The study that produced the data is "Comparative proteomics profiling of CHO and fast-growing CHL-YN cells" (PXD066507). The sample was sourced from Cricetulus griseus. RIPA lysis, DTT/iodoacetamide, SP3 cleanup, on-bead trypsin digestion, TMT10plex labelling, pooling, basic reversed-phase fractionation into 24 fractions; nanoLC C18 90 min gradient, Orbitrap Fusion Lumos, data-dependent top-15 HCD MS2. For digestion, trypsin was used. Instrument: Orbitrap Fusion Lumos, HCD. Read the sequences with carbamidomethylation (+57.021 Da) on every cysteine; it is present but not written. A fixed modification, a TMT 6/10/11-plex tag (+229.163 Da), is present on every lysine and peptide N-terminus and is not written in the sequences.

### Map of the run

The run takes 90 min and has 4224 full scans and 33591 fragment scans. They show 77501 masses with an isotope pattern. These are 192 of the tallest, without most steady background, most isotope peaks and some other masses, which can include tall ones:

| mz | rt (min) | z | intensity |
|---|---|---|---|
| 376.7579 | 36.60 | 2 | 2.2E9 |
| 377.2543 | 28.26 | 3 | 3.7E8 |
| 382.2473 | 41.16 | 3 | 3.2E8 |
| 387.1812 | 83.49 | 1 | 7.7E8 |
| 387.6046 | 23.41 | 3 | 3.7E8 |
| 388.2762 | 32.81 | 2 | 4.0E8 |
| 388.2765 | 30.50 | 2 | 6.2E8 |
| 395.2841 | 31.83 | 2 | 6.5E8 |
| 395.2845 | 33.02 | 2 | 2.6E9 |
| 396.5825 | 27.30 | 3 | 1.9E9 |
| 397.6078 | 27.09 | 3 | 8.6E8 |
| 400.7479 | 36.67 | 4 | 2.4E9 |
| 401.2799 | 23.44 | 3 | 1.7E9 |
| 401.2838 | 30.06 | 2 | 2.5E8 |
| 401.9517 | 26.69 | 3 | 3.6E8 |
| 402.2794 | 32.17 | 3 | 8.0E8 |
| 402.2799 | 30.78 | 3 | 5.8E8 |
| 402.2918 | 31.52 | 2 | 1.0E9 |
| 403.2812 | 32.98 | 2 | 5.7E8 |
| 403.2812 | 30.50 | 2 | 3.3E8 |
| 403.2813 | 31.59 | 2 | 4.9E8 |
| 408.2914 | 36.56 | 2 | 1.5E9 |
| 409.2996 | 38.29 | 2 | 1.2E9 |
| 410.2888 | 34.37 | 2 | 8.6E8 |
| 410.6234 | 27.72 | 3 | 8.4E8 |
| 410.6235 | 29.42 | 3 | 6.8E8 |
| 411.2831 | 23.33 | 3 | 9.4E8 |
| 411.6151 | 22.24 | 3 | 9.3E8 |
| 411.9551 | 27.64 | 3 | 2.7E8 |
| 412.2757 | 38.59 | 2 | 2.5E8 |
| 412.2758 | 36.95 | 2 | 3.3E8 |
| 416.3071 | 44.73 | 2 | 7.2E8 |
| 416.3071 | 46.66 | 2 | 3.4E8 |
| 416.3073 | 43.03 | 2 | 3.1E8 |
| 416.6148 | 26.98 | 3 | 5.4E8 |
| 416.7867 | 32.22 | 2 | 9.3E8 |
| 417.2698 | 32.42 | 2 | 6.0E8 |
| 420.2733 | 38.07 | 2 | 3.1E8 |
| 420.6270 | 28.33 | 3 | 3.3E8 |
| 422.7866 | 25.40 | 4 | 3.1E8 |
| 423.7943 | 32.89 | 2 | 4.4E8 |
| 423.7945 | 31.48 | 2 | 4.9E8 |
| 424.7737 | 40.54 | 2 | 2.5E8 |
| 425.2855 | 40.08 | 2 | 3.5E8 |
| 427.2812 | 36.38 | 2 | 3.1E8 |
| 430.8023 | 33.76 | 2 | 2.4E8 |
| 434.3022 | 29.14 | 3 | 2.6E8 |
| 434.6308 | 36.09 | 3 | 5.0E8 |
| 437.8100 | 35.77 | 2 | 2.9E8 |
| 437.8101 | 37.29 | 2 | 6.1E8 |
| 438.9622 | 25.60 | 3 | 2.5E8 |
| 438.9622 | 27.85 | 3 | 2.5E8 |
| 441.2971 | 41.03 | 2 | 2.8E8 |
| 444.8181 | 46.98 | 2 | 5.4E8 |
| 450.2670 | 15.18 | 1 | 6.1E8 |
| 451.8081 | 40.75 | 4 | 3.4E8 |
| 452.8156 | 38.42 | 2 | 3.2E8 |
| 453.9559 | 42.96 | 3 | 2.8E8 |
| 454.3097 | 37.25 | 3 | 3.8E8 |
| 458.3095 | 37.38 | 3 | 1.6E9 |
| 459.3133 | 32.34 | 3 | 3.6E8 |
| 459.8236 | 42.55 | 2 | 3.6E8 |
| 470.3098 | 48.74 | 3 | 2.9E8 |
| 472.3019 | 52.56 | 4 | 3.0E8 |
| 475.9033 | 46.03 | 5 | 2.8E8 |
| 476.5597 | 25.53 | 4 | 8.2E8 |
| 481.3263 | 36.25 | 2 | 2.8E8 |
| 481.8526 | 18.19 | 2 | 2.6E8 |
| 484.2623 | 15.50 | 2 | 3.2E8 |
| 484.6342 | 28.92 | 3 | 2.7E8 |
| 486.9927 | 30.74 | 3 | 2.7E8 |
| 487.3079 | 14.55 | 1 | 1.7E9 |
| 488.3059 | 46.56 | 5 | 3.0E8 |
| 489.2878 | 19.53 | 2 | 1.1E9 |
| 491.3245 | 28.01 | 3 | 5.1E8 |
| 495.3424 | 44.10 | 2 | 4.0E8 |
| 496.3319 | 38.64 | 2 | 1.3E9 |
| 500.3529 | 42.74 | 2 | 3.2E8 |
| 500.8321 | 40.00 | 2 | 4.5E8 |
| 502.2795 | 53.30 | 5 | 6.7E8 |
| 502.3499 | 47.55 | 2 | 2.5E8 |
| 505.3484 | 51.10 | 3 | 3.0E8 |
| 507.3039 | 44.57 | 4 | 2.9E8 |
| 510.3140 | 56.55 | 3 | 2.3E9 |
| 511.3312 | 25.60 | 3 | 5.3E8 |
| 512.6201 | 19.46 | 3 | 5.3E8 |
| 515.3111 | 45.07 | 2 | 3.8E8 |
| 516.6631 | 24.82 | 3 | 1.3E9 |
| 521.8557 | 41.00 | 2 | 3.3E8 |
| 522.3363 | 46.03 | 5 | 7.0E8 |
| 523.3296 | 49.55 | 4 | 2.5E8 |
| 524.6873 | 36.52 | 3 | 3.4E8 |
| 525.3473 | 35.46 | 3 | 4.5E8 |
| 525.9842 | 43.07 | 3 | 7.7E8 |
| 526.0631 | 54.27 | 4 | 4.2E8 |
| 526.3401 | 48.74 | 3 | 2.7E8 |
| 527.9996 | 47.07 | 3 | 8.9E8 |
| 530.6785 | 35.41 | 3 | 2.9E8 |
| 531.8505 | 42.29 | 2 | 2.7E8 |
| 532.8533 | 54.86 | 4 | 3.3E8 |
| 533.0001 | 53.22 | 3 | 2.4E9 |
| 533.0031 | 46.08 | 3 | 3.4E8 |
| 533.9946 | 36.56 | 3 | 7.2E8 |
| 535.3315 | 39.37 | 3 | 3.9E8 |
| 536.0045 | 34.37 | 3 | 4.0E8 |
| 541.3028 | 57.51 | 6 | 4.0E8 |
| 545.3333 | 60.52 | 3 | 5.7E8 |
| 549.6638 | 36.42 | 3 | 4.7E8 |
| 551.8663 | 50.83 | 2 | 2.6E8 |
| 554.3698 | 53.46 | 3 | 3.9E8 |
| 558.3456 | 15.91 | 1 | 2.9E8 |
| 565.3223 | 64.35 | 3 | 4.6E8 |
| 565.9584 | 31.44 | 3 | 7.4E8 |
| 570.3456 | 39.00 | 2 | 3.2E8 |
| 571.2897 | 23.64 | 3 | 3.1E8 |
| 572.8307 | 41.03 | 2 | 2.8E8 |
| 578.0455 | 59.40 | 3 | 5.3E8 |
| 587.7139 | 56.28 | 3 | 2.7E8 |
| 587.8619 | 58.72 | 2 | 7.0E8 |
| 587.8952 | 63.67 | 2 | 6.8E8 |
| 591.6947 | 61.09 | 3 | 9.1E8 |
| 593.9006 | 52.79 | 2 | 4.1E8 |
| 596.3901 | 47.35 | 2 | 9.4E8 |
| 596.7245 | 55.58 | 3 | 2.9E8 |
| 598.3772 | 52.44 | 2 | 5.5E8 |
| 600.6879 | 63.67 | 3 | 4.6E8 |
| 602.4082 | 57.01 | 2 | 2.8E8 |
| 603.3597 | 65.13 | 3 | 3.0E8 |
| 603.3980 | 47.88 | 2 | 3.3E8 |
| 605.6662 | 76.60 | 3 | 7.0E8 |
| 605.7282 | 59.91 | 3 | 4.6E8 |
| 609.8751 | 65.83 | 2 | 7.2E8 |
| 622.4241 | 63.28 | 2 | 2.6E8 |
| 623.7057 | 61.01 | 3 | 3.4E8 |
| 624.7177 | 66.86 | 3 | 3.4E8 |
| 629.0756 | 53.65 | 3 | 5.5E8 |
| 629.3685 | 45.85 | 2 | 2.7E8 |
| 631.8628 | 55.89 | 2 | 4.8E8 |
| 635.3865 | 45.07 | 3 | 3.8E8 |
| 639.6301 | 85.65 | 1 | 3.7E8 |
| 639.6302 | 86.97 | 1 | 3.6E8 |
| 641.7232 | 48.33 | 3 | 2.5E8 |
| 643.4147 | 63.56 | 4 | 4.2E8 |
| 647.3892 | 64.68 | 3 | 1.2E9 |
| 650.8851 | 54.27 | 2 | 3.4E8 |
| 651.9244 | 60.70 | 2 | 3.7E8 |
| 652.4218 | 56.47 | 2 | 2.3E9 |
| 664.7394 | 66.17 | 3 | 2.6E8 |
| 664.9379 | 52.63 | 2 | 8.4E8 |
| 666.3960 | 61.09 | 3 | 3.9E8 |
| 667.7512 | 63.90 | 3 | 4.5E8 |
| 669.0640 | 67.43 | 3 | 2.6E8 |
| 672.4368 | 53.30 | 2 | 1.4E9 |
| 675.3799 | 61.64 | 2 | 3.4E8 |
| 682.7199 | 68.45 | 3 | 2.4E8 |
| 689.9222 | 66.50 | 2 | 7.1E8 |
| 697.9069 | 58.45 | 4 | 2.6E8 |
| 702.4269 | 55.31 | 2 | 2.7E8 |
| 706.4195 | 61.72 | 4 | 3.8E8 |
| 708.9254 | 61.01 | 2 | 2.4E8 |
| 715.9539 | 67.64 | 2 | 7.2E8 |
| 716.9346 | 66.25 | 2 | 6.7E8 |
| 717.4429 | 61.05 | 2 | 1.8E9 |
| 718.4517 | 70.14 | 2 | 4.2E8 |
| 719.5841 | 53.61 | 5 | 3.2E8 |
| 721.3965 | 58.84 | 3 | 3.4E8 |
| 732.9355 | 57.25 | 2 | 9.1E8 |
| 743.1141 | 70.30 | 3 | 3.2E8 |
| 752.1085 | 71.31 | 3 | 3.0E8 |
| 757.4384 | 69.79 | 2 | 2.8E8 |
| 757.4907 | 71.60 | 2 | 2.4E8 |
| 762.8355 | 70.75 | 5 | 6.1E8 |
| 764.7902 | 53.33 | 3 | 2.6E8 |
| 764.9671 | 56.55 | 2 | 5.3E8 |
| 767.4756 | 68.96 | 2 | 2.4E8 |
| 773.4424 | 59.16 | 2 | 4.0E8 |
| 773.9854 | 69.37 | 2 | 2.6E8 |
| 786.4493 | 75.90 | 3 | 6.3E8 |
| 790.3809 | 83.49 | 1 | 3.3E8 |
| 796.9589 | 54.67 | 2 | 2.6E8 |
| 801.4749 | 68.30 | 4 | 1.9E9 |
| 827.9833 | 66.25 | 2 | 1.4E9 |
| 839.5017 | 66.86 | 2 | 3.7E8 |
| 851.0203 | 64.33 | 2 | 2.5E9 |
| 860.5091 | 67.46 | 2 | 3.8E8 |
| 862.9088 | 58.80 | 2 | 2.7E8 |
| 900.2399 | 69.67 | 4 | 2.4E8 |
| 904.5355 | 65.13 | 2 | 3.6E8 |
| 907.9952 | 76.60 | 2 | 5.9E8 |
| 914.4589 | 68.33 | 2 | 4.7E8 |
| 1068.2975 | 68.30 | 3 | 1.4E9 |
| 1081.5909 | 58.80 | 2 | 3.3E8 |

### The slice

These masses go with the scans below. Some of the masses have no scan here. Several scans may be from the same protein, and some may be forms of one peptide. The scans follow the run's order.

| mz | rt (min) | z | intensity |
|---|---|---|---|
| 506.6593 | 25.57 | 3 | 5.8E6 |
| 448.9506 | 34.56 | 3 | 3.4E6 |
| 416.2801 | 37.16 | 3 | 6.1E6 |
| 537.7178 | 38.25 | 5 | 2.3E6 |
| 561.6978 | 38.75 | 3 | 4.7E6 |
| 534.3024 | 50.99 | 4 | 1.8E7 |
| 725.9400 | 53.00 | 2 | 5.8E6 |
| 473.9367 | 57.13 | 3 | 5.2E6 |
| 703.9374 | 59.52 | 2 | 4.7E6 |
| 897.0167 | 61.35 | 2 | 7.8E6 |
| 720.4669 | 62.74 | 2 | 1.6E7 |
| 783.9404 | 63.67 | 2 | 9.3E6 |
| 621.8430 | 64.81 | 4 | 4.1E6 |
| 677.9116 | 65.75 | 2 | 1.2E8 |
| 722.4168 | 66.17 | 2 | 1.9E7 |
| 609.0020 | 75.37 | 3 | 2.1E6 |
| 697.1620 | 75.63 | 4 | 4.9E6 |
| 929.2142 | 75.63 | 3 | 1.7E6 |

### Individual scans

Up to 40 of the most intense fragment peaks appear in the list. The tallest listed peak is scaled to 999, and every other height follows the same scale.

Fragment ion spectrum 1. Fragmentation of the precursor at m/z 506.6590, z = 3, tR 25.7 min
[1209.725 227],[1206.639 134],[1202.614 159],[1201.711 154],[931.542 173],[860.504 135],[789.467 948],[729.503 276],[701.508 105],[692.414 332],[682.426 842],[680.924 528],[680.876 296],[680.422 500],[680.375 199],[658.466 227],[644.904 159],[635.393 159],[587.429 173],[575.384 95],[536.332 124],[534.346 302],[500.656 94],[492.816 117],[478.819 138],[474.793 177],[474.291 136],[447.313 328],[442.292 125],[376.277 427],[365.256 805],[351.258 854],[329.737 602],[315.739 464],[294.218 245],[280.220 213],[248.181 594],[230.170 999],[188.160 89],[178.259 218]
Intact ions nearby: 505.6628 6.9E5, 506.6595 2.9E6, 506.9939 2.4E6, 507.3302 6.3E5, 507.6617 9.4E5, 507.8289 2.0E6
Interpreted peaks:
230.170 whole tag
789.467 y6
365.256 b3^2
329.737 b2^2
376.277 y1
692.414 y5
447.313 y2
534.346 y3
729.503 b3
294.218 b1^2
658.466 b2
587.429 b1
931.542 y8
635.393 y4
860.504 y7
442.292 b5^2
536.332 b7^2
492.816 b6^2
701.508 a3
500.656 p-H2O^3
Sequences that fit:
* KAAPGTSAK	very strong, 99%

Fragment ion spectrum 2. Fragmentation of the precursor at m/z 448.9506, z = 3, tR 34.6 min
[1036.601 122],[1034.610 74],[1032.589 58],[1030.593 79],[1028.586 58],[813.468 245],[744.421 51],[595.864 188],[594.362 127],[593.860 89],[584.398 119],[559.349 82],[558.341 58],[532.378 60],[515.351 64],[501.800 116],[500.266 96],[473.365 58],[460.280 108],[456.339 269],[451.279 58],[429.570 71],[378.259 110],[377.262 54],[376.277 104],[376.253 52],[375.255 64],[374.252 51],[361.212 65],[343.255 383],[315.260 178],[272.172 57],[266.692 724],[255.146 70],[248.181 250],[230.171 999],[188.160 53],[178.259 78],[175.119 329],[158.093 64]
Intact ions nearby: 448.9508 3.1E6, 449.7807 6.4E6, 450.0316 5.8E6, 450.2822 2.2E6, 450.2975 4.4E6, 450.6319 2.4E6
Interpreted peaks:
230.171 whole tag
266.692 y2^2
343.255 b1
175.119 y1
456.339 b2
813.468 b5
315.260 a1
584.398 b3
501.800 y6^2
158.093 y1-NH3
515.351 y2-NH3
532.378 y2
744.421 y4-NH3
Sequences that fit:
* ILQNDKR	very strong, 99%

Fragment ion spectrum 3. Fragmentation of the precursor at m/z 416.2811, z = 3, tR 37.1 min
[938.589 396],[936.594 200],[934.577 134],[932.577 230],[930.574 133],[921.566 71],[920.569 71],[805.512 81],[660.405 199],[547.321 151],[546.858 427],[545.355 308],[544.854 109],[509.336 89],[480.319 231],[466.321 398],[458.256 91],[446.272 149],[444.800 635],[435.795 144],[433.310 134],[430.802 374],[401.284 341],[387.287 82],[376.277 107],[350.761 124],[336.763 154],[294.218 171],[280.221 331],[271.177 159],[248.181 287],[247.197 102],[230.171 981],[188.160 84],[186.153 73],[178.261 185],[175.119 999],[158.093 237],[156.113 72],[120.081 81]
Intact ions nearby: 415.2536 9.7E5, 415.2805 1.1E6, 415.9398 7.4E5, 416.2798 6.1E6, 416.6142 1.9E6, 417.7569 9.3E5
Interpreted peaks:
175.119 y1
230.171 whole tag
444.800 b4^2
401.284 b3^2
158.093 y1-NH3
480.319 b5^2
660.405 y6
294.218 b1^2
271.177 y2-NH3
547.321 y5
446.272 y4
435.795 b4-H2O^2
350.761 b2^2
Sequences that fit:
* KITSALR	very strong, 99%

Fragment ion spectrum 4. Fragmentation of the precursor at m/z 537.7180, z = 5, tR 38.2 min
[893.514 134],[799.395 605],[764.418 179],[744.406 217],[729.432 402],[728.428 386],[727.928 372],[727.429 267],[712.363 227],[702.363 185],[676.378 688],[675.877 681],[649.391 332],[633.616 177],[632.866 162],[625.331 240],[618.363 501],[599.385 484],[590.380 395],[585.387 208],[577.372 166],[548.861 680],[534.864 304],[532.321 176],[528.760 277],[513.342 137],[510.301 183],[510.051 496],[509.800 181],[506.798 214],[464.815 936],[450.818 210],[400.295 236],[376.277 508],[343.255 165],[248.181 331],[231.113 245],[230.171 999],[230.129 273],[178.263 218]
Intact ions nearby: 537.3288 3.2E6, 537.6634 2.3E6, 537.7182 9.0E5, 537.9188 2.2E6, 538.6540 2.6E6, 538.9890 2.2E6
Interpreted peaks:
230.171 whole tag
464.815 b4^2
676.378 y7^2 M+1
675.877 y7^2
548.861 b6^2
376.277 y1
618.363 y6^2
599.385 b7^2
590.380 b7-H2O^2
649.391 y3
400.295 b3^2
744.406 y8^2
702.363 internal DNKD
764.418 y4
343.255 b1
513.342 b5^2
Sequences that fit:
* IVKEPATHDNKDICK	very strong, 99%

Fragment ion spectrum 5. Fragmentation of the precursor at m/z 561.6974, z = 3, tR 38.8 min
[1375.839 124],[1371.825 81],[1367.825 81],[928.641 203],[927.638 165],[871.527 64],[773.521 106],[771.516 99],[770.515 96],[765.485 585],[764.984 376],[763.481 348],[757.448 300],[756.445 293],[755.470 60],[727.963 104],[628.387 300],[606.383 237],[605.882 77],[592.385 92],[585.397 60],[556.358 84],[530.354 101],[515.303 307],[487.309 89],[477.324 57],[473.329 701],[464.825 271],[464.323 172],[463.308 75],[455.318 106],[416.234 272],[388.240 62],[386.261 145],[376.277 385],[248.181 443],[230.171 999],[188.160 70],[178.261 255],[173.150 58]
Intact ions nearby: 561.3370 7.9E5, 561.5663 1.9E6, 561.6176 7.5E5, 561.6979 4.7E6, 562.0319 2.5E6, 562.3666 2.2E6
Interpreted peaks:
230.171 whole tag
473.329 y2
376.277 y1
515.303 b3
628.387 b4
756.445 b5
416.234 b2
464.323 y4^2
927.638 y4
455.318 y2-H2O
487.309 a3
605.882 b7^2
388.240 a2
Sequences that fit:
* GEVLQPKPK	very strong, 99%

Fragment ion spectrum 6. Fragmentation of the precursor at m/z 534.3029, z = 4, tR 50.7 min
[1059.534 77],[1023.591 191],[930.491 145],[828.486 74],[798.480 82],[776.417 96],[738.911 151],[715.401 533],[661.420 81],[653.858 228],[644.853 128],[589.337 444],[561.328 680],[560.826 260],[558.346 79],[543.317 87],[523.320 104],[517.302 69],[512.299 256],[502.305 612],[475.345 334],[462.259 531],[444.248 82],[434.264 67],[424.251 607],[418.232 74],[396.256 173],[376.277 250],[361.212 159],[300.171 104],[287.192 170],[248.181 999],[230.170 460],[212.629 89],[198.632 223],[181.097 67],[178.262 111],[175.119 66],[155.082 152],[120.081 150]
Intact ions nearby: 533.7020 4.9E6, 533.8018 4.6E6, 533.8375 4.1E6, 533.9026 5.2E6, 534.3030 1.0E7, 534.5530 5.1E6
Interpreted peaks:
561.328 y7^2 M+1
230.170 whole tag
589.337 y8^2
560.826 y7^2
376.277 y1
653.858 y9^2
644.853 y9-H2O^2
Sequences that fit:
* ALGDQLEGHSRNHLK picked at isotope +1	very weak, 35%

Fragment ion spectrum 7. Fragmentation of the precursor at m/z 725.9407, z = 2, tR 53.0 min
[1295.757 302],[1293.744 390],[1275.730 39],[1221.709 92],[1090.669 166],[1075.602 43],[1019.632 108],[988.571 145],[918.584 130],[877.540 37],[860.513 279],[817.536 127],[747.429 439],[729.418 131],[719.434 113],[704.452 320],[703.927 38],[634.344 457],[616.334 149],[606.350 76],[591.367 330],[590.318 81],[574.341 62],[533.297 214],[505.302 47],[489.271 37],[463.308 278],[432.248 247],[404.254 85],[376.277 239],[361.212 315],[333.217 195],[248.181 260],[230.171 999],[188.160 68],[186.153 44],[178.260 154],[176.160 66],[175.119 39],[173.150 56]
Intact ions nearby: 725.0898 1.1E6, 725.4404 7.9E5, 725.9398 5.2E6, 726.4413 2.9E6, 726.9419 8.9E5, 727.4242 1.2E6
Interpreted peaks:
230.171 whole tag
634.344 b4
747.429 b5
591.367 y3
704.452 y4
361.212 b1
860.513 b6
463.308 y2
432.248 b2
376.277 y1
533.297 b3
333.217 a1
1090.669 y8
616.334 b4-H2O
988.571 b7
729.418 b5-H2O
918.584 y6
817.536 y5
719.434 a5
1019.632 y7
404.254 a2
606.350 a4
574.341 y3-NH3
505.302 a3
1075.602 b8
Sequences that fit:
* MATTIIQSK	very strong, 99%

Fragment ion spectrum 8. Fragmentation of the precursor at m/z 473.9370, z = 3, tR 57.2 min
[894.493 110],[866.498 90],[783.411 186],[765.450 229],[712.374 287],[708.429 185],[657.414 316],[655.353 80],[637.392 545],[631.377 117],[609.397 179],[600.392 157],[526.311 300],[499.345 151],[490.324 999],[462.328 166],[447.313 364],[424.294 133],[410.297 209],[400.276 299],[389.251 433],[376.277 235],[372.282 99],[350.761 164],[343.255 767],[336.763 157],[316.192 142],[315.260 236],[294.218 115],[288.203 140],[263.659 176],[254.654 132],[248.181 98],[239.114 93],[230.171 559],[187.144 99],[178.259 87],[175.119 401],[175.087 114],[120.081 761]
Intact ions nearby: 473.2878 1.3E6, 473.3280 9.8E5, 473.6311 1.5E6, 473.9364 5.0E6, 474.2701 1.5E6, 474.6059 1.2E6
Interpreted peaks:
490.324 b2
343.255 b1
120.081 imm(F)
230.171 whole tag
637.392 b3
389.251 y3
175.119 y1
526.311 y4
712.374 y6
315.260 a1
765.450 b5
783.411 y7
708.429 b4
609.397 a3
263.659 y4^2
462.328 a2
288.203 y2
254.654 y4-H2O^2
894.493 b6
239.114 internal HT
866.498 a6
655.353 y5
Sequences that fit:
* LFFAGEHTIR	very strong, 99%

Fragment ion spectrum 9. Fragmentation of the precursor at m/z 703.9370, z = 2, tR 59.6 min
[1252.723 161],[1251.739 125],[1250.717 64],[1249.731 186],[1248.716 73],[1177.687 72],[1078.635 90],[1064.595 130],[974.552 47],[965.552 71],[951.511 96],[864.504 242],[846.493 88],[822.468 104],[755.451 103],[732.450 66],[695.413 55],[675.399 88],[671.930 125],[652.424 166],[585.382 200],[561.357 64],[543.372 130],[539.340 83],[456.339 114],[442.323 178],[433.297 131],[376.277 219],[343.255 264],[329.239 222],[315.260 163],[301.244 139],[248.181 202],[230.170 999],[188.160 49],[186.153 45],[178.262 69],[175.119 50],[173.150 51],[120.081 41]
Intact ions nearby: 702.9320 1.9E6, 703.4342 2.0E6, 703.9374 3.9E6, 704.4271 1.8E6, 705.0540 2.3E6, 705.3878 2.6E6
Interpreted peaks:
230.170 whole tag
864.504 y5
329.239 b1
376.277 y1
442.323 b2
652.424 y3
301.244 a1
543.372 b3
755.451 b5
1078.635 y7
846.493 y5-H2O
539.340 y2
965.552 y6
Sequences that fit:
* VLTPDLYK	very strong, 99%
Further peaks fit a co-eluting peptide: LLEFNQGK (2+), giving y2 433.297, b2 456.339, y3 561.357, b3 585.382, y4 675.399, b4 732.450, y5 822.468, y6 951.511, b6 974.552, y7 1064.595

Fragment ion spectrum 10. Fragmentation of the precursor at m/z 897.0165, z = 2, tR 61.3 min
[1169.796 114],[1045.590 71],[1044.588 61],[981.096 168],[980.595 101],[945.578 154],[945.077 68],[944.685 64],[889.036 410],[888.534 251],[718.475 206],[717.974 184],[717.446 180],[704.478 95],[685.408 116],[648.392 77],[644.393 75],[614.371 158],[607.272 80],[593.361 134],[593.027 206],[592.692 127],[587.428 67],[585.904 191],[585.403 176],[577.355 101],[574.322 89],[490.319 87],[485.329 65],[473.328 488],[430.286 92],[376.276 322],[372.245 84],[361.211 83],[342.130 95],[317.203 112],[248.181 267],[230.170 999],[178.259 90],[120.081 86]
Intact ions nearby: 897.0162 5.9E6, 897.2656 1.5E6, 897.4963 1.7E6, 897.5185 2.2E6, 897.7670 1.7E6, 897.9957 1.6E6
Interpreted peaks:
230.170 whole tag
376.276 y1
317.203 b1
577.355 b3
430.286 b2
490.319 y2
120.081 imm(F)
648.392 b4
1045.590 y8 M+1
1044.588 y8
Sequences that fit:
* SIFATPASDLANK	strong, 90%

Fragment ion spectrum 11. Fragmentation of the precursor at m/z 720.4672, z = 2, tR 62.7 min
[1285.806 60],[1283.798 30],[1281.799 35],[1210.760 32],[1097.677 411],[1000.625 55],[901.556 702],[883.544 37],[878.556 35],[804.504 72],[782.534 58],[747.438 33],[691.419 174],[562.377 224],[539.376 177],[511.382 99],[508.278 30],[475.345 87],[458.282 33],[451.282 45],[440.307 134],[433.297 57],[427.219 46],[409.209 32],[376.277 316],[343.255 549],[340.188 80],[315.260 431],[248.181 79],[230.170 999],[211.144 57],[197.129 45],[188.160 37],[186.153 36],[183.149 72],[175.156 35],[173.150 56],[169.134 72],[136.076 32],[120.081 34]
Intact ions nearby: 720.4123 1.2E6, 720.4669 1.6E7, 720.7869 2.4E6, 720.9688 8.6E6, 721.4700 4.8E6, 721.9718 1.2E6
Interpreted peaks:
230.170 whole tag
901.556 y6
343.255 b1
315.260 a1
1097.677 y8
376.277 y1
562.377 y3
539.376 b3
691.419 y4
440.307 b2
511.382 a3
475.345 y2
340.188 internal PLE
183.149 internal PL-CO
804.504 y5
169.134 internal PV-CO
211.144 internal PL
1000.625 y7
427.219 internal PLES
197.129 internal PV
451.282 y6^2
883.544 y6-H2O
878.556 b6
Sequences that fit:
* LPVPLESVK	very strong, 99%

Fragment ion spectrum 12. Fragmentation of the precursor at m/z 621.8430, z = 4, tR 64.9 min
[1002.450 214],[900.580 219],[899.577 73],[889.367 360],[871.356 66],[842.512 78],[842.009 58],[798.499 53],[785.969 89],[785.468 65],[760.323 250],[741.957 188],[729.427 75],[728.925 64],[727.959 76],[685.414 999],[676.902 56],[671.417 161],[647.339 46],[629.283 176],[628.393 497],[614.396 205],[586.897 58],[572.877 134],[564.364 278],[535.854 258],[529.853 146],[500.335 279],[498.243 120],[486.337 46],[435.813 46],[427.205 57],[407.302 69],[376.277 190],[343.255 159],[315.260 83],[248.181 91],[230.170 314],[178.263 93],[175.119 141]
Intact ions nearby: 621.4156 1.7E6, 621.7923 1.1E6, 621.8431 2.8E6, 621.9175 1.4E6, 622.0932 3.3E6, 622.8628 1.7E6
Interpreted peaks:
685.414 b9^2
628.393 b8^2
889.367 y7
230.170 whole tag
500.335 b5^2
564.364 b7^2
535.854 b6^2
760.323 y6
1002.450 y8
741.957 b10^2
629.283 y5
343.255 b1
175.119 y1
498.243 y4
315.260 a1
407.302 b3^2
871.356 y7-H2O
427.205 y3
676.902 b9-NH3^2
798.499 b11^2
435.813 b4^2
Sequences that fit:
* LIKGEAGQNLLEMMAHDR	very strong, 99%

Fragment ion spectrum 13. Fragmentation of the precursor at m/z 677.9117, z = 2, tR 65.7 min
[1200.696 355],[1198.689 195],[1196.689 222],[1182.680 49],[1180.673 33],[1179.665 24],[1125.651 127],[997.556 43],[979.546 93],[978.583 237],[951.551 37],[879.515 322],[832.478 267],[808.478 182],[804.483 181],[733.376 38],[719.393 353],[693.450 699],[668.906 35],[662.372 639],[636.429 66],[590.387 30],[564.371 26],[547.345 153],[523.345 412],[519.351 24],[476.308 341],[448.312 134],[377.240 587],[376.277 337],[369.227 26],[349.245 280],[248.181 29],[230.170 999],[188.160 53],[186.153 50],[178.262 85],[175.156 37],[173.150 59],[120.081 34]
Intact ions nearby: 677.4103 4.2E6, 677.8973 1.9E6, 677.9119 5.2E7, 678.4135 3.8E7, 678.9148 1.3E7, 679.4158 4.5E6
Interpreted peaks:
230.170 whole tag
693.450 y4
662.372 b4
377.240 b1
523.345 y2
719.393 b5
476.308 b2
376.277 y1
879.515 y6
349.245 a1
832.478 b6
978.583 y7
808.478 y5
804.483 a6
547.345 b3
448.312 a2
979.546 b7
636.429 y3
951.551 a7
668.906 p-H2O^2
120.081 imm(F)
519.351 a3
Sequences that fit:
* FVADGIFK	very strong, 99%

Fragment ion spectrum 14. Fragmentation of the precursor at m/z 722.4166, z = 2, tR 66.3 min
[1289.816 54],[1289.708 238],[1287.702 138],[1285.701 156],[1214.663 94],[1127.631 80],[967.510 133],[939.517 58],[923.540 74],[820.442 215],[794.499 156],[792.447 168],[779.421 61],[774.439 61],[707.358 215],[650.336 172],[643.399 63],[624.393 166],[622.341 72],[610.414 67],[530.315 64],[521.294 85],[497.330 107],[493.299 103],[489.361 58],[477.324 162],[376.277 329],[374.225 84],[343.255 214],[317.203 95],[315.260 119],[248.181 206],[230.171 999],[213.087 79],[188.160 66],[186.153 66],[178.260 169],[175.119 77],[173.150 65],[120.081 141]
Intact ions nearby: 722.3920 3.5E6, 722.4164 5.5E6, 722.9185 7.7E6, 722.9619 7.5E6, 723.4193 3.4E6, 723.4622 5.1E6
Interpreted peaks:
230.171 whole tag
376.277 y1
820.442 b6
707.358 b5
650.336 b4
792.447 a6
624.393 y3
477.324 y2
794.499 y5
120.081 imm(F)
967.510 b7
493.299 a3
317.203 b1
521.294 b3
374.225 b2
1127.631 y8
923.540 y6
622.341 a4
939.517 a7
Sequences that fit:
* SGFEGLFTK	very strong, 99%

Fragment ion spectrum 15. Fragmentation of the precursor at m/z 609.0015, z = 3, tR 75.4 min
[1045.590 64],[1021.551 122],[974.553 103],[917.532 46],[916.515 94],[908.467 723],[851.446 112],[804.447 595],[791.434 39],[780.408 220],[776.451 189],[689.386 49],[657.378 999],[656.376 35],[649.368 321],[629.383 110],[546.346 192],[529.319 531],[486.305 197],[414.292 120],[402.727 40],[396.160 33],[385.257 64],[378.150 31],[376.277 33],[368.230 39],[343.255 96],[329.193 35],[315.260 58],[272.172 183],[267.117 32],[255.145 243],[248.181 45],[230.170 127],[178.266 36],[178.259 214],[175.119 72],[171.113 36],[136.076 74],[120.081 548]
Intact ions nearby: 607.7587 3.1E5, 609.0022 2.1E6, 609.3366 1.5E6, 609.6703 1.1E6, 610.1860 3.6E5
Interpreted peaks:
657.378 b4
908.467 y8
804.447 b5
120.081 imm(F)
529.319 b3
649.368 y5
255.145 y2-NH3
780.408 y6
486.305 y4
776.451 a5
272.172 y2
230.170 whole tag
1021.551 y9
414.292 b2
851.446 y7
629.383 a4
974.553 b7
343.255 b1
136.076 imm(Y)
175.119 y1
385.257 y3
1045.590 b8
315.260 a1
917.532 b6
368.230 y3-NH3
171.113 internal LG
396.160 internal MYT
378.150 internal MYT-H2O
Sequences that fit:
* IADQFLGAMYTLPR	very strong, 99%

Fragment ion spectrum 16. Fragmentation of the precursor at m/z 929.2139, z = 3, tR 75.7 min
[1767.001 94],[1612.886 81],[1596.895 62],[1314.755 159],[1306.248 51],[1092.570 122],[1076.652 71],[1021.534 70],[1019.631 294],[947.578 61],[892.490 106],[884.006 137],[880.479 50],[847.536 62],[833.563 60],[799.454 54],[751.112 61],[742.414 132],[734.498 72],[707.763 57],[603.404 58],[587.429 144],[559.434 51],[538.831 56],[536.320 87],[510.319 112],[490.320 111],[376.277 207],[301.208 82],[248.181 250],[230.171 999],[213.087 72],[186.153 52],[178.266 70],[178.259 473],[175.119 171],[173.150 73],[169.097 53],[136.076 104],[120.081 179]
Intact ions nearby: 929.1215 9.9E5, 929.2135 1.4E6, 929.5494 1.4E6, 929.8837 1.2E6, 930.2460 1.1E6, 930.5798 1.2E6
Interpreted peaks:
230.171 whole tag
1019.631 b5
120.081 imm(F)
175.119 y1
587.429 b1
884.006 y13^2
1092.570 y9
510.319 b5^2
892.490 y7
1767.001 y13
536.320 y4
734.498 b2
1076.652 b6
1021.534 y8
1596.895 y11
847.536 b9^2
947.578 b11^2
833.563 b3
538.831 b6^2
559.434 a1
Sequences that fit:
* KFVADGIFKAELNEFLTR	very strong, 99%

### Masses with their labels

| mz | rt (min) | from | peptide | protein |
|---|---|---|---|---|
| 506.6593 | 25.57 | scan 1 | KAAPGTSAK | Ranbp2 |
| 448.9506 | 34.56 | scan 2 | ILQNDKR | Tcerg1 |
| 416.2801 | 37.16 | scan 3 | KITSALR | Srp54 |
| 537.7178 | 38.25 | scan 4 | IVKEPATHDNKDICK | Ranbp2 |
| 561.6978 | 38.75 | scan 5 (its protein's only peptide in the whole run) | GEVLQPKPK | Comtd1 (rests on one peptide) |
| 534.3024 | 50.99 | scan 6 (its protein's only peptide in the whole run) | ALGDQLEGHSRNHLK picked at isotope +1 (only a guess) | Otud3, if the peptide is right (rests on one peptide) |
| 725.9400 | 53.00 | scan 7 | MATTIIQSK | Itih2 |
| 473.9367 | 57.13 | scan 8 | LFFAGEHTIR | Kdm1a |
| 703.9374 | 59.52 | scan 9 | VLTPDLYK | Creatine kinase M-type (A0A9J7H5J7) |
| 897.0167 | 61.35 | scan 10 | SIFATPASDLANK | Ranbp2 |
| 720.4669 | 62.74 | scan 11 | LPVPLESVK | Ranbp2 |
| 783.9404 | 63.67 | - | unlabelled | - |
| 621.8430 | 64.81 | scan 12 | LIKGEAGQNLLEMMAHDR | Ranbp2 |
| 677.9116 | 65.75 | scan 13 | FVADGIFK | Rps3 |
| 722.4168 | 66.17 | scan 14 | SGFEGLFTK | Ranbp2 |
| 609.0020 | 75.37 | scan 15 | IADQFLGAMYTLPR | Kdm1a |
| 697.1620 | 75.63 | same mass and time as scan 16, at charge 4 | KFVADGIFKAELNEFLTR | Rps3 |
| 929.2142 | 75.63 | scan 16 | KFVADGIFKAELNEFLTR | Rps3 |

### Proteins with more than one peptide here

- Scans 1, 4, 10, 11, 12 and 14: 6 peptides of E3 SUMO-protein ligase RanBP2 (Ranbp2, A0A8C2QC64). These scans cover residues 333-350, 542-550, 735-743, 1138-1150, 1320-1334 and 1647-1655 of its 3094 residues.
- Scans 8 and 15: 2 peptides of Lysine-specific histone demethylase 1A (Kdm1a, A0A9J7FBJ8). These scans cover residues 930-939 and 959-972 of its 986 residues.
- Scans 13 and 16: 2 peptides of Small ribosomal subunit protein uS3 (Rps3, A0A8C2QHB3). These scans cover residues 48-65 of its 281 residues.